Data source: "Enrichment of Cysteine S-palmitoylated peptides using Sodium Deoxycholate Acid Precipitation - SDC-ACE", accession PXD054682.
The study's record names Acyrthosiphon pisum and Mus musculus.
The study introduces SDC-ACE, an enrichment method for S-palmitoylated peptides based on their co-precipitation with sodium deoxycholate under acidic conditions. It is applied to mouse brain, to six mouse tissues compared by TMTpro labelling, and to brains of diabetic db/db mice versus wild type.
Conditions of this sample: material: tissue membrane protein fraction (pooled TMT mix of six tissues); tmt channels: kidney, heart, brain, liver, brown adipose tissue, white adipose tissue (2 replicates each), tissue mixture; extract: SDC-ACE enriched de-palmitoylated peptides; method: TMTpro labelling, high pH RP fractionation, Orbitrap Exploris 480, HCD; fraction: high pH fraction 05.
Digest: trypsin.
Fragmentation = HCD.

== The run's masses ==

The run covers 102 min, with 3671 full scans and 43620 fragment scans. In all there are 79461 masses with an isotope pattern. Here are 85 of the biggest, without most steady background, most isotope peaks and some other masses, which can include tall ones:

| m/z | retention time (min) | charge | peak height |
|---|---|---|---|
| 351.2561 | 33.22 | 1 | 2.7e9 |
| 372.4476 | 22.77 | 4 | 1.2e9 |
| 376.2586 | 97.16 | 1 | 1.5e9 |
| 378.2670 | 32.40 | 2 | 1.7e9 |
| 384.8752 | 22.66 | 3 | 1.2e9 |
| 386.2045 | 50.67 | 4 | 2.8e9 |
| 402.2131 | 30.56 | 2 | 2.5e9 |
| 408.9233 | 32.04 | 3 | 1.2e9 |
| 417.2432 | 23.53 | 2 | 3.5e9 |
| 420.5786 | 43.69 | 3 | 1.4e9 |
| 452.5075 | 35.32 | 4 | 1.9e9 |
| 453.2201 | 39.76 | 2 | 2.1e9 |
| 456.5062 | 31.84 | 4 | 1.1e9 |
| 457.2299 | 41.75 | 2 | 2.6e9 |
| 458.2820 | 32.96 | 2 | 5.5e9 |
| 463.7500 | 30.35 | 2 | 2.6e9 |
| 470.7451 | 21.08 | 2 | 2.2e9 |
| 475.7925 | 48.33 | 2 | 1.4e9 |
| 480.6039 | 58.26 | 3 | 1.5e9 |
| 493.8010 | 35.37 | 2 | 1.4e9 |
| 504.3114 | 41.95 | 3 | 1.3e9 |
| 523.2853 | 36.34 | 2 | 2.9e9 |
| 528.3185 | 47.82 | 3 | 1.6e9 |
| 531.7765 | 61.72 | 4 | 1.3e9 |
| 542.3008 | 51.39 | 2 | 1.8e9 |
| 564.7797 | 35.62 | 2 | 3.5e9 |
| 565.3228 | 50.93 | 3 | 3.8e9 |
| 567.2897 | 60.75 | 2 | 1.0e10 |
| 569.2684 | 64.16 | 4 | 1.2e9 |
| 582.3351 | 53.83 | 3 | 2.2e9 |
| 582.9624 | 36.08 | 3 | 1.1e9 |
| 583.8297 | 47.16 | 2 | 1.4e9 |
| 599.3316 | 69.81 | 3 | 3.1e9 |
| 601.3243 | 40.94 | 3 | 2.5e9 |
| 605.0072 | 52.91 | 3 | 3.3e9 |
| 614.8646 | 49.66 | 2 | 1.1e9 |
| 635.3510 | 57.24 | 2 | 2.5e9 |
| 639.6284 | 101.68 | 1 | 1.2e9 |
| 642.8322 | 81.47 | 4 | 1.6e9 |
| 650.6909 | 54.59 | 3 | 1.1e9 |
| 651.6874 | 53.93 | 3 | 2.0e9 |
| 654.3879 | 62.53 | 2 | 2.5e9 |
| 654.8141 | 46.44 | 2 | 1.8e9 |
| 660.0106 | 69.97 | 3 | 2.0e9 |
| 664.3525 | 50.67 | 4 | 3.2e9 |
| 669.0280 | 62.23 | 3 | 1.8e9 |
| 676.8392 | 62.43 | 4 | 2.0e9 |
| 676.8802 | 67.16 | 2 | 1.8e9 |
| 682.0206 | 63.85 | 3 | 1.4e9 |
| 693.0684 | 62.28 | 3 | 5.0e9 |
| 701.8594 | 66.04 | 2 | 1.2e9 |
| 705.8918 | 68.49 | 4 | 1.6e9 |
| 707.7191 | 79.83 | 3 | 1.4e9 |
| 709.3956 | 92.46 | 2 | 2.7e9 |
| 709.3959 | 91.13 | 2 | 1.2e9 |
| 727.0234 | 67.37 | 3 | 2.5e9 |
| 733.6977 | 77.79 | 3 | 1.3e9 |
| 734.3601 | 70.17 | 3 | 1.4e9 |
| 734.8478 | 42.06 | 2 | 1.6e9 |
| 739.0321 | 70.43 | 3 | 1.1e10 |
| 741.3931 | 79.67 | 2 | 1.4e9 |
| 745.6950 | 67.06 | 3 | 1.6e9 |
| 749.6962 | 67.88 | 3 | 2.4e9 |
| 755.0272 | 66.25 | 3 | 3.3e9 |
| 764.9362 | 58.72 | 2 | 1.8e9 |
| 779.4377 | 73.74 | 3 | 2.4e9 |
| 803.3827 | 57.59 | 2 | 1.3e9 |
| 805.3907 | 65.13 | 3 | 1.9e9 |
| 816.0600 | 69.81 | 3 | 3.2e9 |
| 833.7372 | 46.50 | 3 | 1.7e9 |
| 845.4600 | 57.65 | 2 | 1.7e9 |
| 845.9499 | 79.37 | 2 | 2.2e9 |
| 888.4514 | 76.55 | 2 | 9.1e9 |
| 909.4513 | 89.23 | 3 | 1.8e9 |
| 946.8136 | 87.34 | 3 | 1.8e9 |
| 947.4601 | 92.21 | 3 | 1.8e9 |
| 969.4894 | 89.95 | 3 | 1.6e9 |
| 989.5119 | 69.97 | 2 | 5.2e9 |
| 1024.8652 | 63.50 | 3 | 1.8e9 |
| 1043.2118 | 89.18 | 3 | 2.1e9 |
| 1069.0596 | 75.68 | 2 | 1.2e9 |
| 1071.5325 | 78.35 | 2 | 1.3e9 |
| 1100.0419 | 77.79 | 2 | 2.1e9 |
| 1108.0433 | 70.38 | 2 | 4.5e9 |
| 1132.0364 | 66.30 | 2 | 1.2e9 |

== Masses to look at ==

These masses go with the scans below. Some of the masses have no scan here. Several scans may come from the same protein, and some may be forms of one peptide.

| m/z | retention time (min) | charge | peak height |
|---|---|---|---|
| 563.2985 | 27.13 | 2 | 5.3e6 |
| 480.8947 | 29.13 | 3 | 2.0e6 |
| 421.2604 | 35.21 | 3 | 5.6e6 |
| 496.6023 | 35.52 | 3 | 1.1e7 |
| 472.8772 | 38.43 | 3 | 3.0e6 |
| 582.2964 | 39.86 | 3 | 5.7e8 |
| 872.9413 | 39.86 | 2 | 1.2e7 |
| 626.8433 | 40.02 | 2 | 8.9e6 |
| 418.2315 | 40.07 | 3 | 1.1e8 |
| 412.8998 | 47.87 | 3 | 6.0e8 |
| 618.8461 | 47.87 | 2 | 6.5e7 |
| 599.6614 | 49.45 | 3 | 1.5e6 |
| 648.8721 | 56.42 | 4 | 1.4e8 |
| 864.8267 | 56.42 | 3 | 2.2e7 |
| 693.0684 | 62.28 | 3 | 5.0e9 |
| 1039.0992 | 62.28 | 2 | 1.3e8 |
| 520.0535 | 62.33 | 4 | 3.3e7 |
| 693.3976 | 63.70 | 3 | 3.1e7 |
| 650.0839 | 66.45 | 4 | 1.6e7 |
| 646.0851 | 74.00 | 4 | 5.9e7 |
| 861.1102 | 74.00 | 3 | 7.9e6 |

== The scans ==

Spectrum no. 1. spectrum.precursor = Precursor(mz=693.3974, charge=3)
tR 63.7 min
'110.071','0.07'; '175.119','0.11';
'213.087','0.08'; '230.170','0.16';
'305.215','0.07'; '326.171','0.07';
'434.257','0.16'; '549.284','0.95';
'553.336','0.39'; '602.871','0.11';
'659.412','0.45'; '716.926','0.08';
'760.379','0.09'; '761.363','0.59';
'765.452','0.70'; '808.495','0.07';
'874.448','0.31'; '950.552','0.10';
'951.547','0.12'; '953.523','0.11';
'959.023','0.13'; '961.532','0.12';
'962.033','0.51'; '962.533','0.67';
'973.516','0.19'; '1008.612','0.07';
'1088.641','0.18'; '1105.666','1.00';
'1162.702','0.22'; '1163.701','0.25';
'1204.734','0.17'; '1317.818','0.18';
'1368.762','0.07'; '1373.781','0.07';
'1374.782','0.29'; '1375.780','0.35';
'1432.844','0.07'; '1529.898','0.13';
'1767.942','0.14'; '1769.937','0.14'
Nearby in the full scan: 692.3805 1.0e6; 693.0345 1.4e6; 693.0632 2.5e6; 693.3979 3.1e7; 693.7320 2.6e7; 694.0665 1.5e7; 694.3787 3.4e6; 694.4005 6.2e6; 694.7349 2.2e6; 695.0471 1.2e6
Assignments:
y1+: 175.119
int. DP: 213.087
whole tag: 305.215
int. PN[Deamidated]L: 326.171
b1+: 434.257
b2+: 549.284
y7++: 553.336
y8++: 602.871
y9++: 659.412
y10++: 716.926
b4+: 761.363
y11++: 765.452
y4+: 808.495
b5+: 874.448
b6+: 973.516
y6+: 1008.612
y7-NH3+: 1088.641
y7+: 1105.666
y8+: 1204.734
y9+: 1317.818
y10+: 1432.844
y11+: 1529.898
Ranking:
- [TMTpro]-EDPN[Deamidated]LVPSISNK[TMTpro]R - 0.99

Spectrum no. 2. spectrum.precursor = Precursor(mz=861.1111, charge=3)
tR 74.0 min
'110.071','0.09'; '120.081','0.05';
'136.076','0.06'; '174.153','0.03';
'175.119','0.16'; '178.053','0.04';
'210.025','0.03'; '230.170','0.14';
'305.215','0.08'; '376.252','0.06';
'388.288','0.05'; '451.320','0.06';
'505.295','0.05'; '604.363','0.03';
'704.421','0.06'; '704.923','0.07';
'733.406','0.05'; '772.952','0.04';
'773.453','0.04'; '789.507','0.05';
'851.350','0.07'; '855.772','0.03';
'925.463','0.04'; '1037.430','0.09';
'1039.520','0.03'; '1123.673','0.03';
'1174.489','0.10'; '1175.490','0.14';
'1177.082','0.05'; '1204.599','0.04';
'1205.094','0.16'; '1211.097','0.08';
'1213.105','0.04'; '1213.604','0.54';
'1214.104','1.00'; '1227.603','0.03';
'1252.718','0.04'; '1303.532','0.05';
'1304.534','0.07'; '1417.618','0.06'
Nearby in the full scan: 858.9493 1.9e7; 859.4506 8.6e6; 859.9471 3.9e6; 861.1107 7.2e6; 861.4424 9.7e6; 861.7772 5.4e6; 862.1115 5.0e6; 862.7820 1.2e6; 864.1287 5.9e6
Assignments:
immonium H: 110.071
y1+: 175.119
whole tag: 305.215
b1+: 376.252
b2+: 505.295
b3+: 604.363
b7++: 704.421
b7++ 13C: 704.923
b4+: 733.406
b8++: 772.952
b8++ 13C: 773.453
y6+: 851.350
y7+: 1037.430
y8+: 1174.489
y8+ 13C: 1175.490
y9+: 1303.532
y9+ 13C: 1304.534
Ranking:
- [TMTpro]-AEVEK[TMTpro]LEHWC[Carbamidomethyl]QQMER - 0.99

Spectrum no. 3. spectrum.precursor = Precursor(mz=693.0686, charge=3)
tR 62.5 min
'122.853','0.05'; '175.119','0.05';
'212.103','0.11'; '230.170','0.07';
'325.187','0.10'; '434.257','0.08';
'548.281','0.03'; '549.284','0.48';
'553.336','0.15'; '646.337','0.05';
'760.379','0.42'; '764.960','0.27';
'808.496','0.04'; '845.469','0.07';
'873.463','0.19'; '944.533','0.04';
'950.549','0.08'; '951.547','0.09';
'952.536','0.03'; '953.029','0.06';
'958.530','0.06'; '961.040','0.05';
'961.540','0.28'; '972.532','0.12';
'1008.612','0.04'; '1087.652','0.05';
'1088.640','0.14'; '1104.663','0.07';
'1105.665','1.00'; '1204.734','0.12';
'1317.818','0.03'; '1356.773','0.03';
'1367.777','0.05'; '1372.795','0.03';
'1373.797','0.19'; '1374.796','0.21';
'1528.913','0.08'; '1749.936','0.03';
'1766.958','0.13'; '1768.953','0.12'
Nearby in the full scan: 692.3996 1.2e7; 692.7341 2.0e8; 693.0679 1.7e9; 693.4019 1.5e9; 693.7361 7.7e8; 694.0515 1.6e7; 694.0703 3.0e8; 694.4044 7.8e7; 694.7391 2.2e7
Against scan 1, this peptide measures about 0.99 Da lighter. Recurring here: that scan's b2+, y1+, y4+, y6+, y7+, y7++, y8+ and y9+. Shifted by that mass, divided by the ion's charge: scan 1's b4+ to 760.379, b5+ to 873.463, b6+ to 972.532, y11+ to 1528.913, y11++ to 764.960.
Assignments:
y1+: 175.119
int. PN: 212.103
int. PNL: 325.187
b1+: 434.257
b2+: 549.284
y7++: 553.336
b3+: 646.337
b4+: 760.379
y11++: 764.960
y4+: 808.496
a5+: 845.469
b5+: 873.463
a6+: 944.533
b6+: 972.532
y6+: 1008.612
y7-H2O+: 1087.652
y7-NH3+: 1088.640
y7+: 1105.665
y8+: 1204.734
y9+: 1317.818
y11+: 1528.913
Ranking:
- [TMTpro]-EDPNLVPSISNK[TMTpro]R - 0.99

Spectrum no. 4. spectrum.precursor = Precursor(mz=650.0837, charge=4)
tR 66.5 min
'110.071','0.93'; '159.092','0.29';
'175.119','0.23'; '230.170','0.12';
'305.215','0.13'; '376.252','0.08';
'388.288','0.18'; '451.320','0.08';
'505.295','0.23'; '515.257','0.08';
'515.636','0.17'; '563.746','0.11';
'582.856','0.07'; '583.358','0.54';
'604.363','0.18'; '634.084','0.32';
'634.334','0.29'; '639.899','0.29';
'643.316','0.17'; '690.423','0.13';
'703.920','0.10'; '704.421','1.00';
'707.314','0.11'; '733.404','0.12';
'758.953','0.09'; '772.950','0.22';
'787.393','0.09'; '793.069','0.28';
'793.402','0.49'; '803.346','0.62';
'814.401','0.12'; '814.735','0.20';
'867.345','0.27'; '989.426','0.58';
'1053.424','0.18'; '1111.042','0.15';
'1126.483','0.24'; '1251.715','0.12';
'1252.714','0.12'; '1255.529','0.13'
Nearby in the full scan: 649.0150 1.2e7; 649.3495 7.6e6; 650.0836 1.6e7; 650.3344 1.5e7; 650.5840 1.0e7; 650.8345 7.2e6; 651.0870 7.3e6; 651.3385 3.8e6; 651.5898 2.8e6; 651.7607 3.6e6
Relative to scan 2, the neutral mass is about 15.99 Da heavier. Recurring here: that scan's b1+, b2+, b3+, b4+, b7++, b8++ and y1+. Shifted by that mass: scan 2's y6+ to 867.345, y7+ to 1053.424.
Assignments:
immonium H: 110.071
immonium W: 159.092
y1+: 175.119
whole tag: 305.215
b1+: 376.252
b2+: 505.295
y4-CH4SO+: 515.257
b8+++: 515.636
b5++: 583.358
b3+: 604.363
precursor-CH4SO++++: 634.084
precursor-CH4SO++++ 13C: 634.334
b6++: 639.899
y5-CH4SO+: 643.316
b7++: 704.421
y5+: 707.314
b4+: 733.404
b8++: 772.950
y6-CH4SO+: 803.346
y6+: 867.345
y7-CH4SO+: 989.426
y7+: 1053.424
y8-CH4SO+: 1126.483
y9-CH4SO+: 1255.529
Ranking:
- [TMTpro]-AEVEK[TMTpro]LEHWC[Carbamidomethyl]QQM[Oxidation]ER - 0.99

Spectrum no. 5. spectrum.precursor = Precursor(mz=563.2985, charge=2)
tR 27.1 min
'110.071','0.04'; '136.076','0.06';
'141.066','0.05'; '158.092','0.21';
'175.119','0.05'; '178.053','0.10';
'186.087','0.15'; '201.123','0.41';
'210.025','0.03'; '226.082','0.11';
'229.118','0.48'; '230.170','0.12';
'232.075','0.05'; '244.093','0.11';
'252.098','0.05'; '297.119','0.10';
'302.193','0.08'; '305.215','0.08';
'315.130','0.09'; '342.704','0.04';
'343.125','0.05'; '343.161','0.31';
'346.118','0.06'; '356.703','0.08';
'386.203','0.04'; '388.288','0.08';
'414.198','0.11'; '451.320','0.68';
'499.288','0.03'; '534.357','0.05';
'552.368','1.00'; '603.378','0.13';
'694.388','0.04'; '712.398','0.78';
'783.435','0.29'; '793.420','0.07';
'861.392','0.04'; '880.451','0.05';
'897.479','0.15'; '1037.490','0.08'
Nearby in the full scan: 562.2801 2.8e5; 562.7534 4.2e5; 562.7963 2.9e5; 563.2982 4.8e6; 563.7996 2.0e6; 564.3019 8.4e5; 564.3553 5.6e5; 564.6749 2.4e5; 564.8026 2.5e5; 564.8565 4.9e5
Assignments:
int. NA-CO: 158.092
int. NA: 186.087
a2+: 201.123
int. EN-H2O: 226.082
b2+: 229.118
int. AC[Carbamidomethyl]: 232.075
int. EN: 244.093
int. ENA-H2O: 297.119
whole tag: 305.215
int. ENA: 315.130
b3+: 343.161
int. NAC[Carbamidomethyl]: 346.118
a4+: 386.203
b4+: 414.198
y1+: 451.320
y2-H2O+: 534.357
y2+: 552.368
y3-H2O+: 694.388
y3+: 712.398
y4+: 783.435
y5-NH3+: 880.451
y5+: 897.479
Ranking:
- VENAC[Carbamidomethyl]TK[TMTpro] - 0.99

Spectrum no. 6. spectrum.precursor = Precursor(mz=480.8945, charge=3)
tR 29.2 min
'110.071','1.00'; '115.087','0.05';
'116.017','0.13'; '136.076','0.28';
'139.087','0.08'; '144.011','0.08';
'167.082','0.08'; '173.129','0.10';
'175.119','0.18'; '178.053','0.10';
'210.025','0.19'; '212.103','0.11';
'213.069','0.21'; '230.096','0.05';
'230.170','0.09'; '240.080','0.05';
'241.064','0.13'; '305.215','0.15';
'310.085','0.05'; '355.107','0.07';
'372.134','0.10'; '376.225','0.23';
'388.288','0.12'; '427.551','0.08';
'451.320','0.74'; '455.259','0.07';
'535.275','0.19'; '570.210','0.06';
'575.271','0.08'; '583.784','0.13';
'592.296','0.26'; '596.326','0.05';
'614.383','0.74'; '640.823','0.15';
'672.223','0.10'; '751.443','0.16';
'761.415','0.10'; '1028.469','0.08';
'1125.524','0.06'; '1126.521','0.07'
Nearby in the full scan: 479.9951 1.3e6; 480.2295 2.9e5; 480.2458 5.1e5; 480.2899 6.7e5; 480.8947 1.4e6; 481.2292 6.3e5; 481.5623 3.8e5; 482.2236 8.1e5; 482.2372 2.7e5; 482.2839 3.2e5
Assignments:
immonium H: 110.071
immonium Y: 136.076
int. PN: 212.103
a2+: 230.096
b2-H2O+: 240.080
whole tag: 305.215
b3-NH3+: 355.107
b3+: 372.134
y3++: 376.225
y8+++: 427.551
y1+: 451.320
y5++: 455.259
y6++: 535.275
y7-NH3++: 583.784
y7++: 592.296
y2+: 614.383
y8++: 640.823
b6-H2O+: 672.223
y3+: 751.443
Ranking:
- C[Carbamidomethyl]PNC[Carbamidomethyl]GTHYK[TMTpro] - 0.99

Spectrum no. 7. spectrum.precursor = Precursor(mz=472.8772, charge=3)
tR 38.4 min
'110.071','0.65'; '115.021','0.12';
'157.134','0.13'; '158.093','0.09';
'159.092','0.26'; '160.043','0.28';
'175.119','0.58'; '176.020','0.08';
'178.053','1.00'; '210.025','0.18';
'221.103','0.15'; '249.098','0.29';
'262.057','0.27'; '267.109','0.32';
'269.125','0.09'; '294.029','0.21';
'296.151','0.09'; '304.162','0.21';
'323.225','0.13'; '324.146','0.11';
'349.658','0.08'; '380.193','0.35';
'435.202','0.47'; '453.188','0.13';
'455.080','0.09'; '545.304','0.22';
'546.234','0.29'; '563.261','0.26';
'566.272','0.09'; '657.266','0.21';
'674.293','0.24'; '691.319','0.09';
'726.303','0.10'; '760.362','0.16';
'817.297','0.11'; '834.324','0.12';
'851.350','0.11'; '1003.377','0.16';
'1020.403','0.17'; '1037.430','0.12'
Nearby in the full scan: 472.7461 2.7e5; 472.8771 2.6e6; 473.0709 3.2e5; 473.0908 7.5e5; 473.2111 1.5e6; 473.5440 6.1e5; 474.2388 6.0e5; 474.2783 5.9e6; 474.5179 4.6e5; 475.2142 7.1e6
Against scan 2, the neutral mass is about 1164.70 Da lighter. The peaks in common include scan 2's y1+, y6+ and y7+.
Assignments:
immonium H: 110.071
y1-NH3+: 158.093
immonium W: 159.092
y1+: 175.119
int. EH-H2O: 249.098
int. EH: 267.109
int. HW-CO: 296.151
y2+: 304.162
int. HW: 324.146
b3+: 380.193
y3+: 435.202
int. EHW: 453.188
y4-NH3+: 546.234
y4+: 563.261
b4+: 566.272
y5-NH3+: 674.293
y5+: 691.319
b5+: 726.303
y6-NH3+: 834.324
y6+: 851.350
y7-NH3+: 1020.403
y7+: 1037.430
Ranking:
- LEHWC[Carbamidomethyl]QQMER - 0.99

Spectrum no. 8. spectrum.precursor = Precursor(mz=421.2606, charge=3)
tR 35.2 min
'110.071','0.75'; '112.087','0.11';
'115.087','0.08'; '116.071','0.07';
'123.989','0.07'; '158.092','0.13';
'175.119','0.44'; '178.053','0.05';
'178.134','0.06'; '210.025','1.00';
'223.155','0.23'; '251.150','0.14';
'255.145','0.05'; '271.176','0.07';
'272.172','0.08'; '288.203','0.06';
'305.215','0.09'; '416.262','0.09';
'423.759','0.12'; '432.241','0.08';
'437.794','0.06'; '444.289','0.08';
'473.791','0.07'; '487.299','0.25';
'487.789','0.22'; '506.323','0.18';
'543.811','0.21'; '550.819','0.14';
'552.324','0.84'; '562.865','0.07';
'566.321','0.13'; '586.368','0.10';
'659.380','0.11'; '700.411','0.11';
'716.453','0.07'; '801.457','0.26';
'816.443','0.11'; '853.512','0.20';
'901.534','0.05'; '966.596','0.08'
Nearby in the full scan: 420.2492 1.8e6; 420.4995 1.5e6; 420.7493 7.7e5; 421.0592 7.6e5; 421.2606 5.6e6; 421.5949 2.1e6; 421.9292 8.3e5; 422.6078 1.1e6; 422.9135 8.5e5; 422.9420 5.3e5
Assignments:
immonium R-NH3: 112.087
y1-NH3+: 158.092
y1+: 175.119
y2-NH3+: 271.176
y2+: 288.203
whole tag: 305.215
y3+: 416.262
b5++: 423.759
y4+: 487.299
b6++: 487.789
y5+: 586.368
b3-NH3+: 659.380
y6+: 700.411
y7+: 801.457
Ranking:
- [TMTpro]-RTNVAQIR - 0.99

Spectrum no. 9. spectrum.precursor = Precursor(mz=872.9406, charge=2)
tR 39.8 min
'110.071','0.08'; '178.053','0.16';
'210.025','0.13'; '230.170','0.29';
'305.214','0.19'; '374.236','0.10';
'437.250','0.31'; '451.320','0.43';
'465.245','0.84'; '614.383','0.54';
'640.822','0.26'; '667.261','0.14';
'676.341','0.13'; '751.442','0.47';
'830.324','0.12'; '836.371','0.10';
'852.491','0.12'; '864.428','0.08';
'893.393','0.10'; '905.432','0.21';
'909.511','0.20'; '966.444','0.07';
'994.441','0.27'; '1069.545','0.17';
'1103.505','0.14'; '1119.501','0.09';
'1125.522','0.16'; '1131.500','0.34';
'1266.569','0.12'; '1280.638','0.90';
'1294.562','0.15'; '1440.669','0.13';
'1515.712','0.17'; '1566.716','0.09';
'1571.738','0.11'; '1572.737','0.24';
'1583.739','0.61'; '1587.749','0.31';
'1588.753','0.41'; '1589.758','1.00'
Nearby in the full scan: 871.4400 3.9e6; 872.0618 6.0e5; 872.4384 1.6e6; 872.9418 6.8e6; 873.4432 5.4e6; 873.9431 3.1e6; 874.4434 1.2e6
Relative to scan 6, this peptide measures about 304.20 Da heavier. Shared peaks include that scan's y1+, y2+, y3+ and y8++. Moved by the same mass: scan 6's b3+ to 676.341.
Assignments:
immonium H: 110.071
whole tag: 305.214
a1+: 437.250
y1+: 451.320
b1+: 465.245
y2+: 614.383
y8++: 640.822
int. PNC[Carbamidomethyl]GTH: 667.261
b3+: 676.341
y3+: 751.442
b4+: 836.371
y4+: 852.491
precursor-NH3++: 864.428
b5+: 893.393
y5+: 909.511
a6+: 966.444
b6+: 994.441
y6+: 1069.545
a7+: 1103.505
b7+: 1131.500
a8+: 1266.569
y8+: 1280.638
b8+: 1294.562
Ranking:
- [TMTpro]-C[Carbamidomethyl]PNC[Carbamidomethyl]GTHYK[TMTpro] - 0.99

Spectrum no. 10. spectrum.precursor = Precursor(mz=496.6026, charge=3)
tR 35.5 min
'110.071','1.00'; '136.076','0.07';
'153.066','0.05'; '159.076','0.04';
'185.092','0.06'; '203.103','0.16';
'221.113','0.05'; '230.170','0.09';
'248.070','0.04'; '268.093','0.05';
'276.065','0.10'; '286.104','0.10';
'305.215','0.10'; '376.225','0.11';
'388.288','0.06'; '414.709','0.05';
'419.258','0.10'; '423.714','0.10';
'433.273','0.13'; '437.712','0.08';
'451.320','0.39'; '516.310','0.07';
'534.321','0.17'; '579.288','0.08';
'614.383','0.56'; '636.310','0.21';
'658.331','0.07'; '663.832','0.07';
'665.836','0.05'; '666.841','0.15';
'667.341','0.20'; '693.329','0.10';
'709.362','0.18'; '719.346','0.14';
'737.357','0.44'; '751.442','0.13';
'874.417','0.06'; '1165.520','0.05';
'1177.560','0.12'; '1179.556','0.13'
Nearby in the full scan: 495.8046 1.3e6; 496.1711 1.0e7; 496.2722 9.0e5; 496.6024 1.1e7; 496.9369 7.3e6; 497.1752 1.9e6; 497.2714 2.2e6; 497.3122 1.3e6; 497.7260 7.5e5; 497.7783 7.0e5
Compared with scan 6, this peptide measures about 47.12 Da heavier. The peaks in common include scan 6's y1+, y2+, y3+ and y3++. Shifted by that mass: scan 6's b3+ to 419.258 (b1+ here).
Assignments:
immonium H: 110.071
immonium Y: 136.076
int. GT: 159.076
whole tag: 305.215
y3++: 376.225
b1+: 419.258
b5++: 437.712
y1+: 451.320
b2+: 579.288
y2+: 614.383
b3+: 636.310
a4+: 709.362
b4-H2O+: 719.346
b4+: 737.357
y3+: 751.442
b5+: 874.417
Ranking:
- [TMTpro]-NC[Carbamidomethyl]GTHYK[TMTpro] - 0.99

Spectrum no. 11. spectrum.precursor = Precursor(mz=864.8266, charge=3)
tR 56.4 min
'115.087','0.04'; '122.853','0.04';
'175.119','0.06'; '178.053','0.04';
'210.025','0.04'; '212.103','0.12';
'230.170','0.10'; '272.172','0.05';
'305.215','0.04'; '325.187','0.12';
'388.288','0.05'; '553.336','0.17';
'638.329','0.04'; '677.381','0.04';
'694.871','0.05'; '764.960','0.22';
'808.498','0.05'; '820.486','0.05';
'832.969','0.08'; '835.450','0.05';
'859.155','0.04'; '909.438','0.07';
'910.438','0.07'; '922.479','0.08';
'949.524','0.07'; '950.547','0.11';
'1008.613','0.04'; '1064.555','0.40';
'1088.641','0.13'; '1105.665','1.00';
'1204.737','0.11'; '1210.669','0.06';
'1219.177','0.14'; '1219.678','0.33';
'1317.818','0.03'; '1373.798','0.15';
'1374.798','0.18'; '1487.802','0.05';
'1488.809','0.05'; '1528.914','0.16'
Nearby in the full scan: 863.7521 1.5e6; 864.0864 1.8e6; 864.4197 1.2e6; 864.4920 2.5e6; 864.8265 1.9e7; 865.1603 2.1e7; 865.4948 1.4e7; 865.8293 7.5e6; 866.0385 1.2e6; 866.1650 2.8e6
Relative to scan 3, this peptide measures about 515.27 Da heavier. Recurring here: that scan's y4+, y6+, y7+, y7++, y8+, y9+, y11+ and y11++. Shifted by that mass: scan 3's b1+ to 949.524 (b7+ here), b2+ to 1064.555 (b8+ here), b6+ to 1487.802 (b12+ here).
Assignments:
a2+: 115.087
y1+: 175.119
b3-H2O+: 212.103
whole tag: 305.215
int. PNL: 325.187
y7++: 553.336
b10++: 638.329
int. K[TMTpro]ED: 677.381
b11++: 694.871
y11++: 764.960
y4+: 808.498
b6+: 820.486
precursor-NH3+++: 859.155
b7+: 949.524
y6+: 1008.613
b8+: 1064.555
y7-NH3+: 1088.641
y7+: 1105.665
y8+: 1204.737
y9+: 1317.818
b12+: 1487.802
b12+ 13C: 1488.809
y11+: 1528.914
Ranking:
- AASGTK[TMTpro]EDPNLVPSISNK[TMTpro]R - 0.99

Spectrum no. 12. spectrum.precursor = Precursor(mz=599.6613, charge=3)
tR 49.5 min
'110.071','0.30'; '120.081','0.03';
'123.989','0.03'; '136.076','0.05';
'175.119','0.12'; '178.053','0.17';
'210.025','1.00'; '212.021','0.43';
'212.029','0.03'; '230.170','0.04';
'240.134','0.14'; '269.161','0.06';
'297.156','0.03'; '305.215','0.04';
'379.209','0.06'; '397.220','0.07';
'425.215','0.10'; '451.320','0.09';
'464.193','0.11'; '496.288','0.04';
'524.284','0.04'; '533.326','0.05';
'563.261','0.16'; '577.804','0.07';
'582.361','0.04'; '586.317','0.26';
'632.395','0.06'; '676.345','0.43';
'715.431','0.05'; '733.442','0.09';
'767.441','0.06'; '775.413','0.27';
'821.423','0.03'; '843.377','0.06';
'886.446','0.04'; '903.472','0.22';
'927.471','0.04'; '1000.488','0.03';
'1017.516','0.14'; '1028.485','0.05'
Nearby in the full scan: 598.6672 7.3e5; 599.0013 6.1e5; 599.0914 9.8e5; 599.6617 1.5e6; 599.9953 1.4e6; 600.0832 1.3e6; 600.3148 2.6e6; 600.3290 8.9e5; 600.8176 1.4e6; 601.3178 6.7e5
Assignments:
immonium H: 110.071
whole tag: 305.215
y1+: 451.320
b2+: 533.326
y2+: 582.361
b3+: 632.395
b4-H2O+: 715.431
b4+: 733.442
y4+: 767.441
y5+: 927.471
Ranking:
- [TMTpro]-VEVTHC[Carbamidomethyl]GQMK[TMTpro] - 0.99

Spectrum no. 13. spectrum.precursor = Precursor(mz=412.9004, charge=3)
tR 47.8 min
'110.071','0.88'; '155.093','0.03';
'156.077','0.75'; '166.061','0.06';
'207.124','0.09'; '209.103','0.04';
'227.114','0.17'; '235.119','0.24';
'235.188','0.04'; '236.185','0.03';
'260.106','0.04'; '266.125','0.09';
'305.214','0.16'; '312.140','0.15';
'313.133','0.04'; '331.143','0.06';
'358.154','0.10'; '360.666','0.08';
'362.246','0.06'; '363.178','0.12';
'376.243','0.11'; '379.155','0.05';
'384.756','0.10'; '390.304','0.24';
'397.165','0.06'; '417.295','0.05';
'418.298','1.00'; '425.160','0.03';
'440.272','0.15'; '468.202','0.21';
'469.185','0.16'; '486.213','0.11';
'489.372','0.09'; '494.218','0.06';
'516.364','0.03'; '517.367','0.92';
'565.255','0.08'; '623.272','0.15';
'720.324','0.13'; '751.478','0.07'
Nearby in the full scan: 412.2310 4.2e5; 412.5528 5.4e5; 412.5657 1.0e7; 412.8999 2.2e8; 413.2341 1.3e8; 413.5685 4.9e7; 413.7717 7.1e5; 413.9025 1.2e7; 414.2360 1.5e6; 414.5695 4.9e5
Assignments:
immonium H: 110.071
y1+: 156.077
int. PH-CO: 207.124
y2-H2O+: 209.103
y2+: 227.114
int. PH: 235.119
int. QM: 260.106
int. HQ: 266.125
whole tag: 305.214
y5++: 312.140
int. QMA: 331.143
y3+: 358.154
y6++: 360.666
int. PHQ: 363.178
b4++: 376.243
a1+: 390.304
int. HQM: 397.165
b1+: 418.298
b5++: 440.272
y4-H2O+: 468.202
y4-NH3+: 469.185
y4+: 486.213
a2+: 489.372
int. PHQM: 494.218
b2+: 517.367
int. PHQMA: 565.255
y5+: 623.272
y6+: 720.324
b4+: 751.478
Ranking:
- [TMTpro]-LVPHQMAH - 0.99

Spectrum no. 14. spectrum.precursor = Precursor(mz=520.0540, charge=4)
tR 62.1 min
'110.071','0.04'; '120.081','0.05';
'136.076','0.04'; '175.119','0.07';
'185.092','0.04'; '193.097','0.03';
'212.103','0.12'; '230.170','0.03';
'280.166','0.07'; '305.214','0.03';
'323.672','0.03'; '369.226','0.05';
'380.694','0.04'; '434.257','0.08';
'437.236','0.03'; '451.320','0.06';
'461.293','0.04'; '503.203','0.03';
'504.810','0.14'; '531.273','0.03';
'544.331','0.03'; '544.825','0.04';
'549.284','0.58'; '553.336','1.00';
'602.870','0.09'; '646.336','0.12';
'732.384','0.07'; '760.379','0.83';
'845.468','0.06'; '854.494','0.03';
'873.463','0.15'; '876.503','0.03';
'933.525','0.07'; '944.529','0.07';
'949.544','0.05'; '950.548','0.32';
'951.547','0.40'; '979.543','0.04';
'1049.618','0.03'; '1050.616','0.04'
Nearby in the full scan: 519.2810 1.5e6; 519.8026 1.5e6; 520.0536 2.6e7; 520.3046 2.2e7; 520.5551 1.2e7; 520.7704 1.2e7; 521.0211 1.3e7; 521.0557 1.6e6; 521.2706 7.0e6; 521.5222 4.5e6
The same neutral mass as scan 3, at another charge and at about the same time. Recurring here: scan 3's b1+, b2+, b3+, b4+, b5+, y1+ and y7++.
Assignments:
y1+: 175.119
int. PS: 185.092
int. PN: 212.103
whole tag: 305.214
y7+++: 369.226
b1+: 434.257
y5++: 461.293
y6++: 504.810
b2-H2O+: 531.273
y7-H2O++: 544.331
y7-NH3++: 544.825
b2+: 549.284
y7++: 553.336
y8++: 602.870
b3+: 646.336
a4+: 732.384
b4+: 760.379
a5+: 845.468
b5+: 873.463
Ranking:
- [TMTpro]-EDPNLVPSISNK[TMTpro]R - 0.99

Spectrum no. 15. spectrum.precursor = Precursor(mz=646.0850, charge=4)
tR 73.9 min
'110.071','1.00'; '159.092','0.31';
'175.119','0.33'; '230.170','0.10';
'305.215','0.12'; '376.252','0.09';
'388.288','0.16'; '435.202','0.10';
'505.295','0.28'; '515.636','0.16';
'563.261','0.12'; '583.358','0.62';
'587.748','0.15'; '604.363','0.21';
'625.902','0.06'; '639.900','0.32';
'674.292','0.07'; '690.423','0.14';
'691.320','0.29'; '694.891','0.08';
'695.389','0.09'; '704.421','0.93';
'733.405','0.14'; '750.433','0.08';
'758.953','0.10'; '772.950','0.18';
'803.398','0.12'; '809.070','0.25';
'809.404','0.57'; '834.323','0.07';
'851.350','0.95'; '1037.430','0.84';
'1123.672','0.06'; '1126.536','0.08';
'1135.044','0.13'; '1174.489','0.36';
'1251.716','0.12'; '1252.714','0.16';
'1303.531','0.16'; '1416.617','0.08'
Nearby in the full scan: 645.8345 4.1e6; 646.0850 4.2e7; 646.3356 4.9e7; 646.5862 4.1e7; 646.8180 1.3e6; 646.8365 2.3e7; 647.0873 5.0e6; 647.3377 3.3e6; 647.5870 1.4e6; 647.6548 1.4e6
The same neutral mass as scan 2, in a different charge state and at about the same time. Shared peaks include scan 2's b4+, b7++, b8++, y1+, y6+, y7+, y8+ and y9+.
Assignments:
immonium H: 110.071
immonium W: 159.092
y1+: 175.119
whole tag: 305.215
b1+: 376.252
y3+: 435.202
b2+: 505.295
b8+++: 515.636
y4+: 563.261
b5++: 583.358
y8++: 587.748
b3+: 604.363
b6++: 639.900
y5-NH3+: 674.292
y5+: 691.320
b7++: 704.421
b4+: 733.405
b8++: 772.950
y6-NH3+: 834.323
y6+: 851.350
y7+: 1037.430
y8+: 1174.489
y9+: 1303.531
y10+: 1416.617
Ranking:
- [TMTpro]-AEVEK[TMTpro]LEHWC[Carbamidomethyl]QQMER - 0.99

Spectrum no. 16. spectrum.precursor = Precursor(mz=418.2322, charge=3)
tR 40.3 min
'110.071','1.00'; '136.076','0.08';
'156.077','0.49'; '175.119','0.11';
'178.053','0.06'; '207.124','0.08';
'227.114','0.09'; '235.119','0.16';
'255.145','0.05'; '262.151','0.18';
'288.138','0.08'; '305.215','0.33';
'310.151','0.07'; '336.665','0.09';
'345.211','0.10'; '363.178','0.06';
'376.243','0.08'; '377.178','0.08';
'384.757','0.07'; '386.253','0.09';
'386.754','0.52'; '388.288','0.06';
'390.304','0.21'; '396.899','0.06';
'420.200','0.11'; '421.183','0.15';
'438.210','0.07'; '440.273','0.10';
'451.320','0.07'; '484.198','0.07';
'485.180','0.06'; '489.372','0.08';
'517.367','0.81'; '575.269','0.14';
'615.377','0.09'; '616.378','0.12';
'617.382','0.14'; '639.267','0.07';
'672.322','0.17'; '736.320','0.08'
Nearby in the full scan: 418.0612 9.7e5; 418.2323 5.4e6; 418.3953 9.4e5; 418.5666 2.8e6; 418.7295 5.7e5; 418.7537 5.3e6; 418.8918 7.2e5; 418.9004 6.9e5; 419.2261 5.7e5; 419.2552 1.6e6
Against scan 13, this peptide measures about 16.00 Da heavier. Recurring here: scan 13's b2+, b4++, b5++, y1+ and y2+. Moved by the same mass: scan 13's y5+ to 639.267, y6+ to 736.320.
Assignments:
immonium H: 110.071
y1+: 156.077
int. PH-CO: 207.124
y2+: 227.114
int. PH: 235.119
whole tag: 305.215
y3-CH4SO+: 310.151
int. PHQ: 363.178
b4++: 376.243
a1+: 390.304
precursor-CH4SO+++: 396.899
y4-CH4SO+: 438.210
b5++: 440.273
y4-H2O+: 484.198
y4-NH3+: 485.180
a2+: 489.372
b2+: 517.367
y5-CH4SO+: 575.269
y5+: 639.267
y6-CH4SO+: 672.322
y6+: 736.320
Ranking:
- [TMTpro]-LVPHQM[Oxidation]AH - 0.99

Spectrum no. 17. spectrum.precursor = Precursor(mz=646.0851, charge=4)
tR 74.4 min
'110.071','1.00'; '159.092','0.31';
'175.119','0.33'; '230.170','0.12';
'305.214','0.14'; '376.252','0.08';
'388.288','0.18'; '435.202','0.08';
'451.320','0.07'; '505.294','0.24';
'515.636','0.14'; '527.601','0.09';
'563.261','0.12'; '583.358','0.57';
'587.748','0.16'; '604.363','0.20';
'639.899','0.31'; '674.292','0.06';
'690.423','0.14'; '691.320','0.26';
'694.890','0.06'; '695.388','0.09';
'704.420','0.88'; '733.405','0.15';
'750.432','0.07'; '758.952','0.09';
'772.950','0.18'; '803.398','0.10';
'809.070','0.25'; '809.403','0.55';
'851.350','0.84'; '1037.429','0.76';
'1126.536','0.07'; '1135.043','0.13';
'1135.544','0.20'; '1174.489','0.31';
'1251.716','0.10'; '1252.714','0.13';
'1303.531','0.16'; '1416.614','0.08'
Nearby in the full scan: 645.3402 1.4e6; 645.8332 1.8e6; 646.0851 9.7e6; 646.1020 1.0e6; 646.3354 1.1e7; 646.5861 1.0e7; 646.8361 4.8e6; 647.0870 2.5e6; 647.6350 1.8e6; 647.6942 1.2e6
Same neutral mass as scan 2, in a different charge state and at about the same time. Recurring here: that scan's b4+, b7++, b8++, y1+, y6+, y7+, y8+ and y9+.
Assignments:
immonium H: 110.071
immonium W: 159.092
y1+: 175.119
whole tag: 305.214
b1+: 376.252
y3+: 435.202
b2+: 505.294
b8+++: 515.636
y4+: 563.261
b5++: 583.358
y8++: 587.748
b3+: 604.363
b6++: 639.899
y5-NH3+: 674.292
y5+: 691.320
b7++: 704.420
b4+: 733.405
b8++: 772.950
y6+: 851.350
y7+: 1037.429
y8+: 1174.489
y9+: 1303.531
y10+: 1416.614
Ranking:
- [TMTpro]-AEVEK[TMTpro]LEHWC[Carbamidomethyl]QQMER - 0.99

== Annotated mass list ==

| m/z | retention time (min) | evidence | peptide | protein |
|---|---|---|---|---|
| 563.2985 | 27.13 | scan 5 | VENAC[Carbamidomethyl]TK[TMTpro] | Vcl |
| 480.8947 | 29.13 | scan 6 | C[Carbamidomethyl]PNC[Carbamidomethyl]GTHYK[TMTpro] | Cox5b |
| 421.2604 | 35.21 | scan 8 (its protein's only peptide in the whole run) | [TMTpro]-RTNVAQIR | Ampd1 (rests on one peptide) |
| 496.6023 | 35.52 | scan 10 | [TMTpro]-NC[Carbamidomethyl]GTHYK[TMTpro] | Cox5b |
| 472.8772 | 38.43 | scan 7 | LEHWC[Carbamidomethyl]QQMER | Dlgap3 |
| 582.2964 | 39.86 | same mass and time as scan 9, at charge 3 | [TMTpro]-C[Carbamidomethyl]PNC[Carbamidomethyl]GTHYK[TMTpro] | Cox5b |
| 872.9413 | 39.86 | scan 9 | [TMTpro]-C[Carbamidomethyl]PNC[Carbamidomethyl]GTHYK[TMTpro] | Cox5b |
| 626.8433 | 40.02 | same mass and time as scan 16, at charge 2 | [TMTpro]-LVPHQM[Oxidation]AH | Cox5b |
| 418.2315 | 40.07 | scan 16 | [TMTpro]-LVPHQM[Oxidation]AH | Cox5b |
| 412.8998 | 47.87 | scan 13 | [TMTpro]-LVPHQMAH | Cox5b |
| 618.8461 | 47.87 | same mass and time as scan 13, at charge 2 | [TMTpro]-LVPHQMAH | Cox5b |
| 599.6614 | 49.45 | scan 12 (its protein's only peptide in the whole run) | [TMTpro]-VEVTHC[Carbamidomethyl]GQMK[TMTpro] | Ago4 (or a close relative) (rests on one peptide) |
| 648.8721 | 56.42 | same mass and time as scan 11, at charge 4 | AASGTK[TMTpro]EDPNLVPSISNK[TMTpro]R | Cox5b |
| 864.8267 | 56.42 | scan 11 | AASGTK[TMTpro]EDPNLVPSISNK[TMTpro]R | Cox5b |
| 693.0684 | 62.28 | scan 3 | [TMTpro]-EDPNLVPSISNK[TMTpro]R | Cox5b |
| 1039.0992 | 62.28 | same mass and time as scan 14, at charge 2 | [TMTpro]-EDPNLVPSISNK[TMTpro]R | Cox5b |
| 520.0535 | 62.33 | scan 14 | [TMTpro]-EDPNLVPSISNK[TMTpro]R | Cox5b |
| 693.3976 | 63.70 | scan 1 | [TMTpro]-EDPN[Deamidated]LVPSISNK[TMTpro]R | Cox5b |
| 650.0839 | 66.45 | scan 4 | [TMTpro]-AEVEK[TMTpro]LEHWC[Carbamidomethyl]QQM[Oxidation]ER | Dlgap3 |
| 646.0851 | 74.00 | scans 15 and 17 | [TMTpro]-AEVEK[TMTpro]LEHWC[Carbamidomethyl]QQMER | Dlgap3 |
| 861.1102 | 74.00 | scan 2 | [TMTpro]-AEVEK[TMTpro]LEHWC[Carbamidomethyl]QQMER | Dlgap3 |

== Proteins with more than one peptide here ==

- Scans 1, 3, 6, 9, 10, 11, 13, 14 and 16: 5 peptides of Cytochrome c oxidase subunit 5B, mitochondrial (Cox5b, P19536). These scans cover residues 68-86 and 112-128 of its 128 residues.
- Scans 2, 4, 7, 15 and 17: 2 peptides of Disks large-associated protein 3 (Dlgap3, Q6PFD5). These scans cover residues 802-816 of its 977 residues.